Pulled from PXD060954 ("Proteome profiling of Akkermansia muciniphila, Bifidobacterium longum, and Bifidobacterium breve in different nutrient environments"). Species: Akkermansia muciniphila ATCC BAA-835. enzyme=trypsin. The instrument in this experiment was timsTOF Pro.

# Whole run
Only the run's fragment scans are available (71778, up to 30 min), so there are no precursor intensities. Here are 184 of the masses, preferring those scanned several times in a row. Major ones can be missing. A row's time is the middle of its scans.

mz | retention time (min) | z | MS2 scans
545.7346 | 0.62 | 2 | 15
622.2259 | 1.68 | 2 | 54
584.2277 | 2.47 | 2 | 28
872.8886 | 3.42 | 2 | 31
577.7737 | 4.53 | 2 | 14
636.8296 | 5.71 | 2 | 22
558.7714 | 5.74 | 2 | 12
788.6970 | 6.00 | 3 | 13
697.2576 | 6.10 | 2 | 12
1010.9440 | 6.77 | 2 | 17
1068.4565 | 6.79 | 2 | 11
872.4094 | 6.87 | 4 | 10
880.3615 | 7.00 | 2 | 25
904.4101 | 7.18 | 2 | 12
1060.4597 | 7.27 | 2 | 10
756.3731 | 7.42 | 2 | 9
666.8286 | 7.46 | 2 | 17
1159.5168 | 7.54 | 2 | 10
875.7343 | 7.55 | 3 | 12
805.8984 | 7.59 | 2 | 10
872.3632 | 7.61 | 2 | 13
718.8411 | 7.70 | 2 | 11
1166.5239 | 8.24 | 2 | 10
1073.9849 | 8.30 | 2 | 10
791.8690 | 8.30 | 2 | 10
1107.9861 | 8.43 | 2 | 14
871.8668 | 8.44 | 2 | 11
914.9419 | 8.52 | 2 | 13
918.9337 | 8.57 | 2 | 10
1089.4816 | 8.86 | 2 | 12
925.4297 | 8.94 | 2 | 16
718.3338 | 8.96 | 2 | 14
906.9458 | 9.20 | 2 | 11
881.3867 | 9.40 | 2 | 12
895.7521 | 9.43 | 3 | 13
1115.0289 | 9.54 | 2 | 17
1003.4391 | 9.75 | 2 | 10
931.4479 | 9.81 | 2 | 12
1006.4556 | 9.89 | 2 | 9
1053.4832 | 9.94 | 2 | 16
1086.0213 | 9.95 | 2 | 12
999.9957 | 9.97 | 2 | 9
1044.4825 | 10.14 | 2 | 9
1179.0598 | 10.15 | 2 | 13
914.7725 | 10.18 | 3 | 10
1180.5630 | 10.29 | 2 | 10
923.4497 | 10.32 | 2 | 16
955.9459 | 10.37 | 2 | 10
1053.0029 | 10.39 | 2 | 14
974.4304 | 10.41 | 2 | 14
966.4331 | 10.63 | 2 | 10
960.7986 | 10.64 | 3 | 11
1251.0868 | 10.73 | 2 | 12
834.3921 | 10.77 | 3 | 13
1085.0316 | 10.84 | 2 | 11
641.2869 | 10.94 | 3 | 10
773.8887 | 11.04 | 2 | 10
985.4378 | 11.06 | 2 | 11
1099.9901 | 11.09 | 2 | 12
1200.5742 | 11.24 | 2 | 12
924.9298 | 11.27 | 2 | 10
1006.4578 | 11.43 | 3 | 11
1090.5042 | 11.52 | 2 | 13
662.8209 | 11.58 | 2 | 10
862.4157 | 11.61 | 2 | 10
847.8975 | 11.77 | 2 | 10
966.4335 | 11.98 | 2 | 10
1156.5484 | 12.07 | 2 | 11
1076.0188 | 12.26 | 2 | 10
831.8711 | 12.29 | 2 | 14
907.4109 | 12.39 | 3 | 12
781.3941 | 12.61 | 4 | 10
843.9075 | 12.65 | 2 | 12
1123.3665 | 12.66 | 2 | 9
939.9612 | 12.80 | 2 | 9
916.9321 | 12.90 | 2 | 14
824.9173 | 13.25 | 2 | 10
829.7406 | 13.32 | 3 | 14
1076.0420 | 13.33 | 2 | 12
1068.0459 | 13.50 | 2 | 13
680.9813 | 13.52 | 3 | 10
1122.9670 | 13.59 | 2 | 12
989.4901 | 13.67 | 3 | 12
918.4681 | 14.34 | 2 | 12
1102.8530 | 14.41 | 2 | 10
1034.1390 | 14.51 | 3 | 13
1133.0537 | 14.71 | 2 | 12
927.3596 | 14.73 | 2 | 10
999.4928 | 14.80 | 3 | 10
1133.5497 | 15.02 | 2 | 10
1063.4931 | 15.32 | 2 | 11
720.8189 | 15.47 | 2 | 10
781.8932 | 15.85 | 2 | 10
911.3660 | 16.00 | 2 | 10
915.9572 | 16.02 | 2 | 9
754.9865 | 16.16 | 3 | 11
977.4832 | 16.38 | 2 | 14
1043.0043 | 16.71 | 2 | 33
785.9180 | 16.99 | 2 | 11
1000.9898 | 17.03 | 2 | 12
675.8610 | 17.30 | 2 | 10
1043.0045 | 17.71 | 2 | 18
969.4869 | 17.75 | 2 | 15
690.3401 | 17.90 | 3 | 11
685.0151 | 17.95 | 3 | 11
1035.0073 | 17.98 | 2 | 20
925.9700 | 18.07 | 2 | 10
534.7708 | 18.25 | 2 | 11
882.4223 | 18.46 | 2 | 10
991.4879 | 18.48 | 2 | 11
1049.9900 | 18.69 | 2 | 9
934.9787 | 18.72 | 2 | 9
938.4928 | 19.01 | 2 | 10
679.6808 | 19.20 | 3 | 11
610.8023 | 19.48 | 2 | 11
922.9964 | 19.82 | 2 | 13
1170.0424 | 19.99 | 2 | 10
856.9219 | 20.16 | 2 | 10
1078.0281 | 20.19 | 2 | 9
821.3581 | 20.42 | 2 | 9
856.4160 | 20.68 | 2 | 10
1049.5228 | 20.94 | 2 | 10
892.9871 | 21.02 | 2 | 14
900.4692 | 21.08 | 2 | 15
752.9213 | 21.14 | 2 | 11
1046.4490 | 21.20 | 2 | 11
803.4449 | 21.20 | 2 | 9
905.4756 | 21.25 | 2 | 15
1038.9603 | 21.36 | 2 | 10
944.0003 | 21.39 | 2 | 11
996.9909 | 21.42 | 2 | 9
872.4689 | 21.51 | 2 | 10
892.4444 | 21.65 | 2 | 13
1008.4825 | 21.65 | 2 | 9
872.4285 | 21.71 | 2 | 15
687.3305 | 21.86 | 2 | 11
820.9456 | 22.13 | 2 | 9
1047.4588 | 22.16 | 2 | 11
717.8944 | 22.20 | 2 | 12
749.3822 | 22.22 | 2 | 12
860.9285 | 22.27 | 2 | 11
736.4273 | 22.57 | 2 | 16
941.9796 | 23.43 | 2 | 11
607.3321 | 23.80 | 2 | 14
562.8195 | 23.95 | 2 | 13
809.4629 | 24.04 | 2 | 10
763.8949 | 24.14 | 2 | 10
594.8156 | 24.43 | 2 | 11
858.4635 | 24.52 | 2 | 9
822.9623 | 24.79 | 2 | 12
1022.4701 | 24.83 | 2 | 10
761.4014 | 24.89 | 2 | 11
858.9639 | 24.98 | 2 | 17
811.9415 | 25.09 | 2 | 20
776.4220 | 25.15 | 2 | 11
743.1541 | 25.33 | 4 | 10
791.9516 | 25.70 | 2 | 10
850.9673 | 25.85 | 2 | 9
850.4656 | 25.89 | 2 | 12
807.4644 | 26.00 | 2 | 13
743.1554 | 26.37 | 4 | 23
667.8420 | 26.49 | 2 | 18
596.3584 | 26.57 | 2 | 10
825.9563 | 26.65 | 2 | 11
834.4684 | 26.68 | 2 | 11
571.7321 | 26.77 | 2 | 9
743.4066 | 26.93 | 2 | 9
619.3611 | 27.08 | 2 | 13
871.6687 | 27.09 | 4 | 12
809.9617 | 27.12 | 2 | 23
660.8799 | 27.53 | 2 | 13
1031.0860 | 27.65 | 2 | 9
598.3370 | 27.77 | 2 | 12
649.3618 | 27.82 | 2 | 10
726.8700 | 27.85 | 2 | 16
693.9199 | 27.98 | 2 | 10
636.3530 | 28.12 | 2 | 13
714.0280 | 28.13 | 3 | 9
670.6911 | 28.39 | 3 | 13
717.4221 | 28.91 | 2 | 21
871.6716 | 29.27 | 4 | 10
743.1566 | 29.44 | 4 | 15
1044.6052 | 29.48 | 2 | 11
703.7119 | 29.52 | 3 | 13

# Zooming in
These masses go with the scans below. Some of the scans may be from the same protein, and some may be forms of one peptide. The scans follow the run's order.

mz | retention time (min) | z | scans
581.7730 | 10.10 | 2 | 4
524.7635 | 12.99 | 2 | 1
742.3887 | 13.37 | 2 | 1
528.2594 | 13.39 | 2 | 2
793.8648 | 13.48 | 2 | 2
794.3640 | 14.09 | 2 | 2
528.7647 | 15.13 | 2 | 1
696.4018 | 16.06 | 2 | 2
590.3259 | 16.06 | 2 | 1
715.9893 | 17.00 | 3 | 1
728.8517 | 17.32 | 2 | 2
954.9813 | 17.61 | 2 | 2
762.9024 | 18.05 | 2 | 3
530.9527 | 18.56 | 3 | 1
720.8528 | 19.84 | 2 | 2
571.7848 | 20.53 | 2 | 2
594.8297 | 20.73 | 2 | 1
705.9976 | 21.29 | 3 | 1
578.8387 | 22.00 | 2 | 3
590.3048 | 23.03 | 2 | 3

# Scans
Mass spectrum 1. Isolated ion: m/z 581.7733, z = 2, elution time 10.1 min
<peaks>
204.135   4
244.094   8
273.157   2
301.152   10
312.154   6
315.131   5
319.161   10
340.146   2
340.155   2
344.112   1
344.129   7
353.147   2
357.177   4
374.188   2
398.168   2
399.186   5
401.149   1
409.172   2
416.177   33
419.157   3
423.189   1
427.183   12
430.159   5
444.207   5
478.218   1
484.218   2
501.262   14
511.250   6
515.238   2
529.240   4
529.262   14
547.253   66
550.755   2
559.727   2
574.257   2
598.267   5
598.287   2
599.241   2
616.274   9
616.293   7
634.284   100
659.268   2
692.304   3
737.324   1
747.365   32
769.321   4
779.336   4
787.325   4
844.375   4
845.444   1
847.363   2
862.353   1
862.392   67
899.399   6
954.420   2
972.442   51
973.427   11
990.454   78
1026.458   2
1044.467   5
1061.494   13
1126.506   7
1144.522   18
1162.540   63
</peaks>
Peak annotations:
  204.135 y2 +GK
  319.161 y3 +D
  547.253 y5 +PM
  634.284 y6 +S
  747.365 y7 +I
  374.188 y7^2+
  862.392 y8 +D
  990.454 y9 +Q
  1061.494 y10 +A
  301.152 b3 +TAQ
  416.177 b4 +D
  529.262 b5 +I
  616.293 b6 +S
  844.375 b8 +PM
  529.240 y5-H2O
  616.274 y6-H2O
  423.189 y8-NH3^2+
  972.442 y9-H2O
  973.427 y9-NH3
  1044.467 y10-NH3
  398.168 b4-H2O
  511.250 b5-H2O
  598.287 b6-H2O
  273.157 a3
  501.262 a5
  1162.540 precursor
  244.094 internal-QD
  315.131 internal-AQD
  344.129 internal-PMD
  357.177 internal-QDI
  401.149 internal-PMDG
  444.207 internal-QDIS
Top hit: TAQDISPMDGK (near certain)
From: Cysteine--tRNA ligase (cysS, B2UQX2)

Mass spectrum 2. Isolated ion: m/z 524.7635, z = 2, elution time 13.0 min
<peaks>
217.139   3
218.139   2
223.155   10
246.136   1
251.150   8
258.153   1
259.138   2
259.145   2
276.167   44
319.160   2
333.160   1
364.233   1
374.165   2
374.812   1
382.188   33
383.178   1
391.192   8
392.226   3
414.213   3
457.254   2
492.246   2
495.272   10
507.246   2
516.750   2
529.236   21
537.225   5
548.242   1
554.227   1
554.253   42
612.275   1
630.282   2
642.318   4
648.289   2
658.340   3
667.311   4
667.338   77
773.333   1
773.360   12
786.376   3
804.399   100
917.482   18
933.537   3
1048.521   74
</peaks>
Peak annotations:
  276.167 y2 +TR
  391.192 y3 +D
  554.253 y4 +Y
  667.338 y5 +L
  804.399 y6 +H
  917.482 y7 +L
  382.188 b3 +MLH
  495.272 b4 +L
  658.340 b5 +Y
  773.360 b6 +D
  258.153 y2-H2O
  259.138 y2-NH3
  374.165 y3-NH3
  537.225 y4-NH3
  786.376 y6-H2O
  217.139 a2
  1048.521 precursor
  223.155 internal-LH-CO
  251.150 internal-LH
  364.233 internal-LHL
  414.213 internal-HLY
  529.236 internal-HLYD
Top hit: MLHLYDTR (near certain)
From: Cysteine--tRNA ligase (cysS, B2UQX2)

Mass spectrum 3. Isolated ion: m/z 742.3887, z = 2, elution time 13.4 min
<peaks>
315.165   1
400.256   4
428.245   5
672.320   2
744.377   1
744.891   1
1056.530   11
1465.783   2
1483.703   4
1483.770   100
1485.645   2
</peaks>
Peak annotations:
  672.320 y6
  1056.530 y10
  315.165 b3 +KAD
  428.245 b4 +I
  400.256 a4
  1483.770 precursor
Top hit: KADIPSLSPEEAAR (toss-up)
From: Cysteine--tRNA ligase (cysS, B2UQX2), if the peptide is right

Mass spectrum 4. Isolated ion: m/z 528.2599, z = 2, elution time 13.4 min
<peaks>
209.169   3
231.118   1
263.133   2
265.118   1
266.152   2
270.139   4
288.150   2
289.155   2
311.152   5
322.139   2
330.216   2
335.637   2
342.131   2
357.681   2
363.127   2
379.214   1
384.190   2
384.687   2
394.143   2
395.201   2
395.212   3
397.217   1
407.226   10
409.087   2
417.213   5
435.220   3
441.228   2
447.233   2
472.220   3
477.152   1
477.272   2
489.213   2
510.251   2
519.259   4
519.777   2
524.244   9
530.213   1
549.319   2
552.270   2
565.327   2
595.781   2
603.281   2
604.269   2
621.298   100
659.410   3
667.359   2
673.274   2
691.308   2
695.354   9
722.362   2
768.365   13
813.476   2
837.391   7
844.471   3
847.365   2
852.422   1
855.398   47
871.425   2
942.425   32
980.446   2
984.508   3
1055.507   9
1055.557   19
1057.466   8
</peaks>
Peak annotations:
  395.201 y3 +YGR
  524.244 y4 +E
  621.298 y5 +P
  311.152 y5^2+
  768.365 y6 +F
  384.687 y6^2+
  855.398 y7 +S
  942.425 y8 +S
  288.150 b3 +ISS
  435.220 b4 +F
  603.281 y5-H2O
  604.269 y5-NH3
  837.391 y7-H2O
  270.139 b3-H2O
  417.213 b4-H2O
  407.226 a4
  519.259 precursor-H2O^2+
  1055.507 precursor
  322.139 internal-SSF
Top hit: ISSFPEYGR (near certain)
From: Cysteine--tRNA ligase (cysS, B2UQX2)

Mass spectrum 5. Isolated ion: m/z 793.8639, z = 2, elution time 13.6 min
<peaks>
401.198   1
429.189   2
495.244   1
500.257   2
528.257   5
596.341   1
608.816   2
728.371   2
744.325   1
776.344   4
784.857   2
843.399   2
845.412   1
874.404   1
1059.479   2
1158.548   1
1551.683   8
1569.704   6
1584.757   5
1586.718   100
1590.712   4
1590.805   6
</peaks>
Peak annotations:
  728.371 y6
  843.399 y7 +D
  1059.479 y9 +SE
  1158.548 y10 +V
  429.189 b4
  528.257 b5 +V
  744.325 b7 +SE
  784.857 precursor-H2O^2+
  1586.718 precursor
Top hit: GHAYVSEDGSVYFR (very likely)
From: Cysteine--tRNA ligase (cysS, B2UQX2)

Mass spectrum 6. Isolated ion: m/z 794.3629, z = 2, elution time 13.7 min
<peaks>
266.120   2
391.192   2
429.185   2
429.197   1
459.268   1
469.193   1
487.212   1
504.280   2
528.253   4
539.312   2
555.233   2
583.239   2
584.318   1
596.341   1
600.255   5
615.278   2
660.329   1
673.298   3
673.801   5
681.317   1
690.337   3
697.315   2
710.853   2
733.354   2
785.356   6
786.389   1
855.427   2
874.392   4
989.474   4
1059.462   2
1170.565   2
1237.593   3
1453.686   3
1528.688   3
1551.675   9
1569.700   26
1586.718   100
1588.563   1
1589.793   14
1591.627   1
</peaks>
Peak annotations:
  584.318 y4
  1059.462 y9
  266.120 b3 +GHA
  429.185 b4 +Y
  528.253 b5 +V
  615.278 b6 +S
  785.356 precursor-NH3^2+
  1586.718 precursor
Top hit: GHAYVSEDGSVYFR at M+1 (likely)
From: Cysteine--tRNA ligase (cysS, B2UQX2), if the peptide is right

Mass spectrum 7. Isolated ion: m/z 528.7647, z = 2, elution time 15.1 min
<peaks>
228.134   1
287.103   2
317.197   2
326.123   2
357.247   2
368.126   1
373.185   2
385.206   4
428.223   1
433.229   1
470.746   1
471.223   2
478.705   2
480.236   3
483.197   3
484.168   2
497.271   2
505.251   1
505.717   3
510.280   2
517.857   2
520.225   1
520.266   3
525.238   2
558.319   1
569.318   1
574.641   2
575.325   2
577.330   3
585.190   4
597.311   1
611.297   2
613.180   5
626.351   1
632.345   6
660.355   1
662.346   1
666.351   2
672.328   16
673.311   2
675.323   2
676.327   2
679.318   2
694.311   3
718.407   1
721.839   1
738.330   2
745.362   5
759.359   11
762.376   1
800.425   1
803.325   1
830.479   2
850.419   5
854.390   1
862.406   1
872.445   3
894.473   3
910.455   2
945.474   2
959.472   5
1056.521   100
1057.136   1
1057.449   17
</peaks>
Peak annotations:
  317.197 y3 +AAR
  672.328 y6 +PEE
  759.359 y7 +S
  872.445 y8 +L
  959.472 y9 +S
  480.236 y9^2+
  385.206 b4
  611.297 b6 +PE
  428.223 y4-H2O
  1056.521 precursor
Top hit: PSLSPEEAAR (very likely)
From: Cysteine--tRNA ligase (cysS, B2UQX2)

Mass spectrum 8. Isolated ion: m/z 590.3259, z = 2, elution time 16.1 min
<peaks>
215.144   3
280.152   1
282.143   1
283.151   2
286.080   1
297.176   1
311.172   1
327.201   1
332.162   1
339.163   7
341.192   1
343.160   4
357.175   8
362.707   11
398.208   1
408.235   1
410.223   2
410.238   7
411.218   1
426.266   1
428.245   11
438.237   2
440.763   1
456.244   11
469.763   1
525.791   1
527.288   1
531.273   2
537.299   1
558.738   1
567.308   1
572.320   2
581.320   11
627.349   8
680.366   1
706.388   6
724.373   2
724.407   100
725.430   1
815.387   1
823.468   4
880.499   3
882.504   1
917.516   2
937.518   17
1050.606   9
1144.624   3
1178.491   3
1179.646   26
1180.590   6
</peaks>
Peak annotations:
  627.349 y5
  724.407 y6 +P
  362.707 y6^2+
  823.468 y7 +V
  880.499 y8 +G
  937.518 y9 +G
  1050.606 y10 +L
  357.175 b4
  456.244 b5 +V
  408.235 y3-NH3
  282.143 b3-H2O
  339.163 b4-H2O
  438.237 b5-H2O
  581.320 precursor-H2O^2+
  1179.646 precursor
  311.172 internal-GGVP
  327.201 internal-LGGV
Top hit: ELGGVPTTHIR (near certain)
From: Cysteine--tRNA ligase (cysS, B2UQX2)

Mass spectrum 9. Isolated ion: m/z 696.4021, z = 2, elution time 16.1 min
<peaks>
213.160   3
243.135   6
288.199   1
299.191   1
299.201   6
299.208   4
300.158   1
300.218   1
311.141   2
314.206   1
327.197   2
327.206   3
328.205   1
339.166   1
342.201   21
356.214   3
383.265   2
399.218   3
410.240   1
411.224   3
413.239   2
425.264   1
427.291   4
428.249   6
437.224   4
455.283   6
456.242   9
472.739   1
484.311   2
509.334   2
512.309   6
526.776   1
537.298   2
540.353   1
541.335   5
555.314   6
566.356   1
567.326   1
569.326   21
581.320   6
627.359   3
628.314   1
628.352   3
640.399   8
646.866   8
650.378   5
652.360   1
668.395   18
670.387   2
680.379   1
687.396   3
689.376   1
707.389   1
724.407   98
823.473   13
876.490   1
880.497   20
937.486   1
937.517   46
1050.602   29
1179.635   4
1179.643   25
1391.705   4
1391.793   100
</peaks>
Compared with scan 8, this peptide measures about 212.15 Da heavier. Recurring here: that scan's y5, y6, y7, y8, y9 and y10. Moved by the same mass: that scan's b4 to 569.326 (b6 here), b5 to 668.395 (b7 here).
Peak annotations:
  288.199 y2 +IR
  425.264 y3 +H
  627.359 y5 +TT
  724.407 y6 +P
  823.473 y7 +V
  880.497 y8 +G
  937.517 y9 +G
  1050.602 y10 +L
  1179.643 y11 +E
  646.866 y12^2+ +L
  213.160 b2 +VL
  342.201 b3 +E
  455.283 b4 +L
  512.309 b5 +G
  569.326 b6 +G
  668.395 b7 +V
  707.389 y6-NH3
  581.320 y11-H2O^2+
  650.378 b7-H2O
  314.206 a3
  427.291 a4
  484.311 a5
  541.335 a6
  640.399 a7
  687.396 precursor-H2O^2+
  1391.793 precursor
  243.135 internal-LE
  356.214 internal-LEL
  413.239 internal-LELG
Top hit: VLELGGVPTTHIR (near certain)
From: Cysteine--tRNA ligase (cysS, B2UQX2)

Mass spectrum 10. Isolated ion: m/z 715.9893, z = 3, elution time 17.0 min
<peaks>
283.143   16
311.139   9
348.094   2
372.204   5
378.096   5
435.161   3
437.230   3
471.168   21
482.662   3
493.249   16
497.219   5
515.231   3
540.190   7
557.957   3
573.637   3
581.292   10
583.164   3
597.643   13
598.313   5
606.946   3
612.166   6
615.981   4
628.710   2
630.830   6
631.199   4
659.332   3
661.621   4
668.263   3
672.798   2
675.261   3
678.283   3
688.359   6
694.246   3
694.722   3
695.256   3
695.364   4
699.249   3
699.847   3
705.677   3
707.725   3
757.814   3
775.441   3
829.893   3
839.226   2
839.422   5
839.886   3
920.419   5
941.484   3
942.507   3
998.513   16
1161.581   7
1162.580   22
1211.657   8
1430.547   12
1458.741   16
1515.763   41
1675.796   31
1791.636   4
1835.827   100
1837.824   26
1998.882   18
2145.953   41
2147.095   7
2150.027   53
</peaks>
Peak annotations:
  493.249 y4
  372.204 y6^2+ +HI
  941.484 y8 +PT
  998.513 y9 +G
  1161.581 y10 +Y
  581.292 y10^2+
  630.830 y11^2+ +V
  1458.741 y13 +PT
  1515.763 y14 +G
  1675.796 y15 +C(cam)
  1835.827 y16 +C(cam)
  1998.882 y17 +Y
  311.139 b2 +FY
  471.168 b3 +C(cam)
  631.199 b4 +C(cam)
  829.893 y15-NH3^2+
  283.143 a2
  2145.953 precursor
Top hit: FYC(cam)C(cam)GPTVYGPTHIGNFR (near certain)
From: Cysteine--tRNA ligase (cysS, B2UQX2)

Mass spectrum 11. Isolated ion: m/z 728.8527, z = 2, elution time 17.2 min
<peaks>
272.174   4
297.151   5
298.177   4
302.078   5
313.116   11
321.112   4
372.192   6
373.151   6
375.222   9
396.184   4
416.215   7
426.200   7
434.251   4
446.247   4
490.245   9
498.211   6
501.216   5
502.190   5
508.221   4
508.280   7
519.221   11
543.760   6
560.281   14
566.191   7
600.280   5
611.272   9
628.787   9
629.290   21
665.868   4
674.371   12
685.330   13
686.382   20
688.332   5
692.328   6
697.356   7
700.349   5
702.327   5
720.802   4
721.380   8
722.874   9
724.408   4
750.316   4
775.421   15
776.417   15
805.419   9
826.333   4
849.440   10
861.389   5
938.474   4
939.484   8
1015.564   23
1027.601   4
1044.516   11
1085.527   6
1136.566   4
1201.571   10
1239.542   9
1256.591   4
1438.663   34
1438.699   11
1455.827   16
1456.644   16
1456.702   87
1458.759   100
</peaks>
Peak annotations:
  375.222 y3 +LDK
  490.245 y4 +D
  674.371 y6 +LA
  775.421 y7 +T
  938.474 y8 +Y
  1085.527 y9 +M(ox)
  600.280 y10^2+ +N
  1256.591 y11 +G
  628.787 y11^2+
  685.330 y12^2+ +L
  372.192 b4
  519.221 b5 +M(ox)
  1239.542 y11-NH3
  501.216 b5-H2O
  502.190 b5-NH3
  1456.702 precursor
Top hit: SLGNM(ox)YTLADLDK (near certain)
From: Cysteine--tRNA ligase (cysS, B2UQX2)

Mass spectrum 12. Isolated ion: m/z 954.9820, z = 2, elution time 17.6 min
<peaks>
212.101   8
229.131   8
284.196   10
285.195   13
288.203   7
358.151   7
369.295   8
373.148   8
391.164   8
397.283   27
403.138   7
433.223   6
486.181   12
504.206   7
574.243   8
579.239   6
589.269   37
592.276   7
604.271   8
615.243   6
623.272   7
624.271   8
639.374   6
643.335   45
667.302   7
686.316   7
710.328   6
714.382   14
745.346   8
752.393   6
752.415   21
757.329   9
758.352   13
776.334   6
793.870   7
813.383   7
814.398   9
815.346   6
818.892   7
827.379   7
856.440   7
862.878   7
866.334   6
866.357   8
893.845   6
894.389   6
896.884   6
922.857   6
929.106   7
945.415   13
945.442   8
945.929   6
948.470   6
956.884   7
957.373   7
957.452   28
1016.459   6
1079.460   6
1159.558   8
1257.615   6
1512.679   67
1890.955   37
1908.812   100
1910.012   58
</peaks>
Peak annotations:
  288.203 y2 +IR
  643.335 y5 +PEE
  714.382 y6 +A
  1512.679 y13
  813.383 y14^2+ +L
  284.196 b3 +GII
  397.283 b4 +L
  752.415 b7 +PEE
Top hit: GIILPEEGQEEAPEEIR (likely)
From: Cysteine--tRNA ligase (cysS, B2UQX2), if the peptide is right

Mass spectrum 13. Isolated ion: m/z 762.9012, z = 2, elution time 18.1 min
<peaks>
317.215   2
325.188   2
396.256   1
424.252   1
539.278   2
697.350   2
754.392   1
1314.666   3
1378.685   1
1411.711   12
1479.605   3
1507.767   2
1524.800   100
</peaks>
Peak annotations:
  317.215 y3 +LGK
  1411.711 y12
  1378.685 b12
  697.350 y12-H2O^2+
  754.392 precursor-NH3^2+
  1524.800 precursor
Top hit: LSHLDERELDLGK (very likely)
From: Cysteine--tRNA ligase (cysS, B2UQX2)

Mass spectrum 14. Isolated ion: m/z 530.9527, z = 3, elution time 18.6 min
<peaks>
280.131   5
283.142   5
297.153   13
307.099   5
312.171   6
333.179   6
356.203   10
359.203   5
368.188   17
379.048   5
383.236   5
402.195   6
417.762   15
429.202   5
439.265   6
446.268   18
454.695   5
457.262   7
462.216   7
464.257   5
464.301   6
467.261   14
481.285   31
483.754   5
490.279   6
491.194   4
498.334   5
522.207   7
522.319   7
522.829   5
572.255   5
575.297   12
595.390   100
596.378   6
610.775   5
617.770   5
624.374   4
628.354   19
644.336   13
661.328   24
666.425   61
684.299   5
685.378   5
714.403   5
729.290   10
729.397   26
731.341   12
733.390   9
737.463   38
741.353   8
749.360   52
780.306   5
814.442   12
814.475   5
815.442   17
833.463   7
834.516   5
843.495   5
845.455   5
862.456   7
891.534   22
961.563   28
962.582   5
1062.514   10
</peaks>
Peak annotations:
  333.179 y3 +DAK
  462.216 y4 +E
  575.297 y5 +L
  749.360 y7 +SS
  862.456 y8 +L
  481.285 b4
  628.354 b5 +F
  729.397 b6 +T
  731.341 y7-H2O
  464.257 b4-NH3
  356.203 b6-H2O^2+
Top hit: RPLNFTLSSLEDAK (near certain)
From: Cysteine--tRNA ligase (cysS, B2UQX2)

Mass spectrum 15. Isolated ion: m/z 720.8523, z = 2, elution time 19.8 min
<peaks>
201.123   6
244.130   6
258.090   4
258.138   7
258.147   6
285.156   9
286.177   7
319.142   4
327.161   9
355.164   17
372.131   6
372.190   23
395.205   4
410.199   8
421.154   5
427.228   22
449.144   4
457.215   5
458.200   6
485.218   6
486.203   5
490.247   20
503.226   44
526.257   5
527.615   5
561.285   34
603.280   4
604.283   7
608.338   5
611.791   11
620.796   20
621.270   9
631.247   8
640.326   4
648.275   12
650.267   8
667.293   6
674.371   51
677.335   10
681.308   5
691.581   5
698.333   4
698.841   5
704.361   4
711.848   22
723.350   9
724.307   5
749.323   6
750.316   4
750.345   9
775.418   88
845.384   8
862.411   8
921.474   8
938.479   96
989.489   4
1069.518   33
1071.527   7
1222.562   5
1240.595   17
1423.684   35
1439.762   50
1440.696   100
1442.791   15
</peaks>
Compared with scan 11, this peptide measures about 16.00 Da lighter. Recurring here: that scan's b4, y4, y6, y7 and y8. Shifted by that mass, divided by the ion's charge: scan 11's b5 to 503.226, y9 to 1069.518, y11 to 1240.595, y11^2+ to 620.796, y12^2+ to 677.335.
Peak annotations:
  490.247 y4
  561.285 y5 +A
  674.371 y6 +L
  775.418 y7 +T
  938.479 y8 +Y
  1069.518 y9 +M
  1240.595 y11 +GN
  620.796 y11^2+
  677.335 y12^2+ +L
  201.123 b2 +SL
  258.147 b3 +G
  372.190 b4 +N
  503.226 b5 +M
  244.130 y2-H2O
  526.257 y9-H2O^2+
  1222.562 y11-H2O
  611.791 y11-H2O^2+
  355.164 b4-NH3
  485.218 b5-H2O
  486.203 b5-NH3
  648.275 b6-H2O
  749.323 b7-H2O
  750.316 b7-NH3
  862.411 b8-H2O
  711.848 precursor-H2O^2+
  1440.696 precursor
  285.156 internal-LGN
  286.177 internal-TLA
Top hit: SLGNMYTLADLDK (near certain)
From: Cysteine--tRNA ligase (cysS, B2UQX2)

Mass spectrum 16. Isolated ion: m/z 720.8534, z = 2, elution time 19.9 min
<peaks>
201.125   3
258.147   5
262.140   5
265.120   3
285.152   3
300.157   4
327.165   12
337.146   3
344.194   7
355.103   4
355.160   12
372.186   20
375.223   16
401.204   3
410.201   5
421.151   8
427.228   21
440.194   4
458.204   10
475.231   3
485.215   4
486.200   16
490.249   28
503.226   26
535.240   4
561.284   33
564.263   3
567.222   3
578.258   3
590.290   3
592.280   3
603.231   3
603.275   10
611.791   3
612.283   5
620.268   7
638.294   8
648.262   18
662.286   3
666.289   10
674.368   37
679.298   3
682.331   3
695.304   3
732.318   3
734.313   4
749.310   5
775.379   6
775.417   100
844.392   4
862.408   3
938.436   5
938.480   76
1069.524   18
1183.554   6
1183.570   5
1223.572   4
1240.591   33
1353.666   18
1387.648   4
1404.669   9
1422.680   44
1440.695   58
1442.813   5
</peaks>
The same precursor as scan 15 and at about the same time. Shared peaks include that scan's b5, y4, y5, y6, y7, y8, y9 and y11.
Peak annotations:
  262.140 y2 +DK
  375.223 y3 +L
  490.249 y4 +D
  561.284 y5 +A
  674.368 y6 +L
  775.417 y7 +T
  938.480 y8 +Y
  1069.524 y9 +M
  1183.570 y10 +N
  592.280 y10^2+
  1240.591 y11 +G
  1353.666 y12 +L
  201.125 b2 +SL
  258.147 b3 +G
  372.186 b4 +N
  503.226 b5 +M
  666.289 b6 +Y
  1223.572 y11-NH3
  611.791 y11-H2O^2+
  612.283 y11-NH3^2+
  355.160 b4-NH3
  485.215 b5-H2O
  486.200 b5-NH3
  862.408 b8-H2O
  344.194 a4
  475.231 a5
  638.294 a6
  1440.695 precursor
  265.120 internal-YT
  401.204 internal-TLAD
Top hit: SLGNMYTLADLDK (near certain)
From: Cysteine--tRNA ligase (cysS, B2UQX2)

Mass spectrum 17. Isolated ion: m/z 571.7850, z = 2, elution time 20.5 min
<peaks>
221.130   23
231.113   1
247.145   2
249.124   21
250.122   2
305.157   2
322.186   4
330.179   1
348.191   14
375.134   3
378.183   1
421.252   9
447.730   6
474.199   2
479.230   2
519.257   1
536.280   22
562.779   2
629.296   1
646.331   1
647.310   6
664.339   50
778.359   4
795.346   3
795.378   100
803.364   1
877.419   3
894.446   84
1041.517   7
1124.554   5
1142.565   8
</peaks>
Peak annotations:
  322.186 y2 +FR
  421.252 y3 +V
  536.280 y4 +D
  664.339 y5 +Q
  795.378 y6 +M
  894.446 y7 +V
  447.730 y7^2+
  1041.517 y8 +F
  249.124 b2 +TF
  348.191 b3 +V
  479.230 b4 +M
  305.157 y2-NH3
  519.257 y4-NH3
  646.331 y5-H2O
  647.310 y5-NH3
  778.359 y6-NH3
  877.419 y7-NH3
  231.113 b2-H2O
  330.179 b3-H2O
  803.364 b7-H2O
  221.130 a2
  562.779 precursor-H2O^2+
  1142.565 precursor
  247.145 internal-FV
  375.134 internal-MQD
  378.183 internal-FVM
  474.199 internal-VMQD
Top hit: TFVMQDVFR (near certain)
From: Cysteine--tRNA ligase (cysS, B2UQX2)

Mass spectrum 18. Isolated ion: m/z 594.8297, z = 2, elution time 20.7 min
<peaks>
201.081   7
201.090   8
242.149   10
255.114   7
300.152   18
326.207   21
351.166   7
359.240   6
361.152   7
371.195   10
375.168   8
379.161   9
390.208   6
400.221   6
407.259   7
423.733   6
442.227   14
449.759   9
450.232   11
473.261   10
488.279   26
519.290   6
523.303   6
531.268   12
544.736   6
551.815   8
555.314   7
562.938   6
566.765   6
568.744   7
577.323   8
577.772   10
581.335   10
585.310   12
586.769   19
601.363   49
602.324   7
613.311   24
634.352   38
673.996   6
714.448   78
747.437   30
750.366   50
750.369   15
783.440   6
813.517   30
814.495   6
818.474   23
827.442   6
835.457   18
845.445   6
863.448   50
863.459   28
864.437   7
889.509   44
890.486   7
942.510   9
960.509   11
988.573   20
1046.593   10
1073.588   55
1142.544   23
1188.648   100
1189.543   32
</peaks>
Peak annotations:
  634.352 y5
  747.437 y6 +L
  818.474 y7 +A
  889.509 y8 +A
  988.573 y9 +V
  201.090 b2 +AE
  300.152 b3 +V
  371.195 b4 +A
  442.227 b5 +A
  555.314 b6 +L
Top hit: AEVAALGW(diox)VIK (very likely)
From: Cysteine--tRNA ligase (cysS, B2UQX2)

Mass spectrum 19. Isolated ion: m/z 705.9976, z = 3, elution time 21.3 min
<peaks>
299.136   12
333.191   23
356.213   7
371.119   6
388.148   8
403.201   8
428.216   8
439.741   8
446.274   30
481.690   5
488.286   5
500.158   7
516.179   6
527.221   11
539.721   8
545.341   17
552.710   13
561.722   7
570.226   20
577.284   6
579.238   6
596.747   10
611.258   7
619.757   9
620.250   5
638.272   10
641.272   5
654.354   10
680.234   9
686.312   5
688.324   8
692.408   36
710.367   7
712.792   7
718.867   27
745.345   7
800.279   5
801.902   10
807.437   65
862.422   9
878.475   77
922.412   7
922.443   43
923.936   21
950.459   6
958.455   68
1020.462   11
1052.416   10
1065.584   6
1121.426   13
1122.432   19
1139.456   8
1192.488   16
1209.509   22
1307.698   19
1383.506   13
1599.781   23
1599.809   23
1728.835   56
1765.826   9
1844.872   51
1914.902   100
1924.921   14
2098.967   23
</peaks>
Peak annotations:
  333.191 y2 +WK
  446.274 y3 +L
  545.341 y4 +V
  692.408 y5 +F
  807.437 y6 +D
  878.475 y7 +A
  439.741 y7^2+
  1307.698 y11
  654.354 y11^2+
  718.867 y12^2+ +E
  1599.809 y13 +Y
  1728.835 y14 +E
  922.443 y15^2+ +D
  1914.902 y16 +A
  388.148 b4
  1052.416 b9
  1139.456 b10 +S
  570.226 b10^2+
  619.757 b11^2+ +V
  712.792 b13^2+ +AD
  710.367 y12-NH3^2+
  371.119 b4-NH3
  500.158 b5-NH3
  1121.426 b10-H2O
  1122.432 b10-NH3
  561.722 b10-NH3^2+
  611.258 b11-NH3^2+
Top hit: SNADEYEKDSVADFVLWK (near certain)
From: Cysteine--tRNA ligase (cysS, B2UQX2)

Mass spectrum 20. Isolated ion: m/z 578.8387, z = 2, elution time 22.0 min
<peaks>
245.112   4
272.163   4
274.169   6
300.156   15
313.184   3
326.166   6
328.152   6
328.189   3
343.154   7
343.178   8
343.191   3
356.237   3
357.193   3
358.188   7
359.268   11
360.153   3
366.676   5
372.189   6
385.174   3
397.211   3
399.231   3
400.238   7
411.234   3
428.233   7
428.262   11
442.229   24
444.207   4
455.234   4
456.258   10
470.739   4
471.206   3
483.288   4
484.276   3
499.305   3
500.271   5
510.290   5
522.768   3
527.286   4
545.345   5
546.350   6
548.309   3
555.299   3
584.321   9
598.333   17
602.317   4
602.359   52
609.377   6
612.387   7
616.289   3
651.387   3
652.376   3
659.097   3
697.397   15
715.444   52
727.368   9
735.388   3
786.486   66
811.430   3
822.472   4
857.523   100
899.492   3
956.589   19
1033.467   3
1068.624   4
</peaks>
Against scan 18, this peptide measures about 31.98 Da lighter. Shared peaks include that scan's b3 and b5. Shifted by that mass: scan 18's y5 to 602.359, y6 to 715.444, y7 to 786.486, y8 to 857.523, y9 to 956.589.
Peak annotations:
  359.268 y3 +VIK
  545.345 y4 +W
  602.359 y5 +G
  715.444 y6 +L
  786.486 y7 +A
  857.523 y8 +A
  956.589 y9 +V
  300.156 b3 +AEV
  442.229 b5 +AA
  1068.624 y10-NH3
  272.163 a3
  313.184 internal-AALG
  343.178 internal-GWV
  357.193 internal-LGW
  456.258 internal-LGWV
Top hit: AEVAALGWVIK (near certain)
From: Cysteine--tRNA ligase (cysS, B2UQX2)

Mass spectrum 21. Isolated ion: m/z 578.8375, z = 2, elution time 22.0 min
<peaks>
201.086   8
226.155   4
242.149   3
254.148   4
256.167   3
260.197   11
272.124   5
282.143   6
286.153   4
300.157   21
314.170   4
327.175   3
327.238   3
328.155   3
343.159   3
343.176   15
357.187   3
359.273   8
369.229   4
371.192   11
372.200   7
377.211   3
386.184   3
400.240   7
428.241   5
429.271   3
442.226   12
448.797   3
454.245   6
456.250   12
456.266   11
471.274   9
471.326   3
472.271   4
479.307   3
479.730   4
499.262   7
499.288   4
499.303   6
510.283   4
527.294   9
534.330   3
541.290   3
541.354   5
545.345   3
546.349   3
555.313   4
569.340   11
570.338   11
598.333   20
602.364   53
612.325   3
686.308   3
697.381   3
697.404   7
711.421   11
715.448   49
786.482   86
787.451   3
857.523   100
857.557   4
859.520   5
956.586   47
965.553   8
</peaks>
Same precursor as scan 20 and at about the same time. Shared peaks include that scan's b3, b5, y4, y5, y6, y7, y8 and y9.
Peak annotations:
  260.197 y2 +IK
  545.345 y4 +WV
  602.364 y5 +G
  715.448 y6 +L
  786.482 y7 +A
  857.523 y8 +A
  429.271 y8^2+
  956.586 y9 +V
  201.086 b2 +AE
  300.157 b3 +V
  371.192 b4 +A
  442.226 b5 +A
  555.313 b6 +L
  612.325 b7 +G
  282.143 b3-H2O
  242.149 internal-VAA
  256.167 internal-AAL
  286.153 internal-WV
  343.176 internal-GWV
Top hit: AEVAALGWVIK (near certain)
From: Cysteine--tRNA ligase (cysS, B2UQX2)

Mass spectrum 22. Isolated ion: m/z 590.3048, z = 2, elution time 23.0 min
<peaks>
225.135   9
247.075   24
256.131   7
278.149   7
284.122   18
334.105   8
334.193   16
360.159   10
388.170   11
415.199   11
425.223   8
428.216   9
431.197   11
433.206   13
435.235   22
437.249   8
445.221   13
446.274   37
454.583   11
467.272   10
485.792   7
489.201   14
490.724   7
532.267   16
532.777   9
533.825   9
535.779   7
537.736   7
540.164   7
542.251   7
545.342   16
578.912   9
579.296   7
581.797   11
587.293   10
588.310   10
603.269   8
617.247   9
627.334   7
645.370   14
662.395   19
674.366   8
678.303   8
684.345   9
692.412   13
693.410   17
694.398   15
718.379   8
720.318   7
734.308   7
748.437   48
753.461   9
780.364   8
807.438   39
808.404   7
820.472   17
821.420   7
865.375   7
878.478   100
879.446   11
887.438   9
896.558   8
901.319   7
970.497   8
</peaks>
Relative to scan 19, the neutral mass is about 936.38 Da lighter. Recurring here: that scan's y3, y4, y5, y6 and y7.
Peak annotations:
  446.274 y3 +LWK
  545.342 y4 +V
  692.412 y5 +F
  807.438 y6 +D
  878.478 y7 +A
  284.122 b3-H2O
  581.797 precursor-NH3^2+
  433.206 internal-VADF
Top hit: DSVADFVLWK (near certain)
From: Cysteine--tRNA ligase (cysS, B2UQX2)
Probable second peptide in the scan: DMLASLIPYR [z=2] - b2 247.075, b3 360.159, b4 431.197, y3 435.235, y6 748.437

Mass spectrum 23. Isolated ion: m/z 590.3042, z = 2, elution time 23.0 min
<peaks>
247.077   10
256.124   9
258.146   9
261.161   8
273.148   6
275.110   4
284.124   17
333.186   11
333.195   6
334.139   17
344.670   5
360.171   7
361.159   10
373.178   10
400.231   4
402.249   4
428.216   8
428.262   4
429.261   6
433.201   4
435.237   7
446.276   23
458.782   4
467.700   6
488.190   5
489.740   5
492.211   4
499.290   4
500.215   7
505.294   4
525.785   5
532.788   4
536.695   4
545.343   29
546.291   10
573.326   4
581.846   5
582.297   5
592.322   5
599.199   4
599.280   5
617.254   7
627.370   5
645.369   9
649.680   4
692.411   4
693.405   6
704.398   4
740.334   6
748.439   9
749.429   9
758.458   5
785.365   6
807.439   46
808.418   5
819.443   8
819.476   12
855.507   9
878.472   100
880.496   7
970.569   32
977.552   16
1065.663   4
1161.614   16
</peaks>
Same precursor as scan 22 and at about the same time. The peaks in common include scan 22's y3, y4, y5, y6 and y7.
Peak annotations:
  333.195 y2 +WK
  446.276 y3 +L
  545.343 y4 +V
  692.411 y5 +F
  807.439 y6 +D
  878.472 y7 +A
  977.552 y8 +V
  532.788 y9^2+ +S
  373.178 b4
  488.190 b5 +D
  428.262 y3-H2O
  284.124 b3-H2O
  617.254 b6-H2O
  258.146 internal-SVA
  334.139 internal-ADF
Top hit: DSVADFVLWK (near certain)
From: Cysteine--tRNA ligase (cysS, B2UQX2)

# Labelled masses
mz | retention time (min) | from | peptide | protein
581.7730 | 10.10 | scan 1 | TAQDISPMDGK | cysS
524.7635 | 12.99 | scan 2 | MLHLYDTR | cysS
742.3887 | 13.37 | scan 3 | KADIPSLSPEEAAR (uncertain) | cysS, if the peptide is right
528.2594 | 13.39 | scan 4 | ISSFPEYGR | cysS
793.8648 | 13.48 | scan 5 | GHAYVSEDGSVYFR | cysS
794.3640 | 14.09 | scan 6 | GHAYVSEDGSVYFR at M+1 (uncertain) | cysS, if the peptide is right
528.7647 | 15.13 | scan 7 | PSLSPEEAAR | cysS
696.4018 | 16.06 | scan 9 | VLELGGVPTTHIR | cysS
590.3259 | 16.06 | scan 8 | ELGGVPTTHIR | cysS
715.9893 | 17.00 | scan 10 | FYC(cam)C(cam)GPTVYGPTHIGNFR | cysS
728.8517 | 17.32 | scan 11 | SLGNM(ox)YTLADLDK | cysS
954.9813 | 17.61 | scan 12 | GIILPEEGQEEAPEEIR (uncertain) | cysS, if the peptide is right
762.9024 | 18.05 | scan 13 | LSHLDERELDLGK | cysS
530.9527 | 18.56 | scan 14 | RPLNFTLSSLEDAK | cysS
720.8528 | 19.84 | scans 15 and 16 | SLGNMYTLADLDK | cysS
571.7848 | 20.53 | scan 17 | TFVMQDVFR | cysS
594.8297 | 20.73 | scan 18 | AEVAALGW(diox)VIK | cysS
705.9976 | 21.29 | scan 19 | SNADEYEKDSVADFVLWK | cysS
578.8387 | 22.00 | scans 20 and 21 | AEVAALGWVIK | cysS
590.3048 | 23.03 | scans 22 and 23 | DSVADFVLWK | cysS

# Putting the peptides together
- Scans 1, 2, 4, 5, 7, 8, 9, 10, 11, 13, 14, 15, 16, 17, 18, 19, 20, 21, 22 and 23: 15 peptides of Cysteine--tRNA ligase (cysS, B2UQX2). These scans cover residues 1-8, 11-21, 25-51, 53-65, 132-167, 173-190, 277-289, 308-321, 389-398 and 450-460 of its 471 residues. Scans 3, 6 and 12 may belong here too.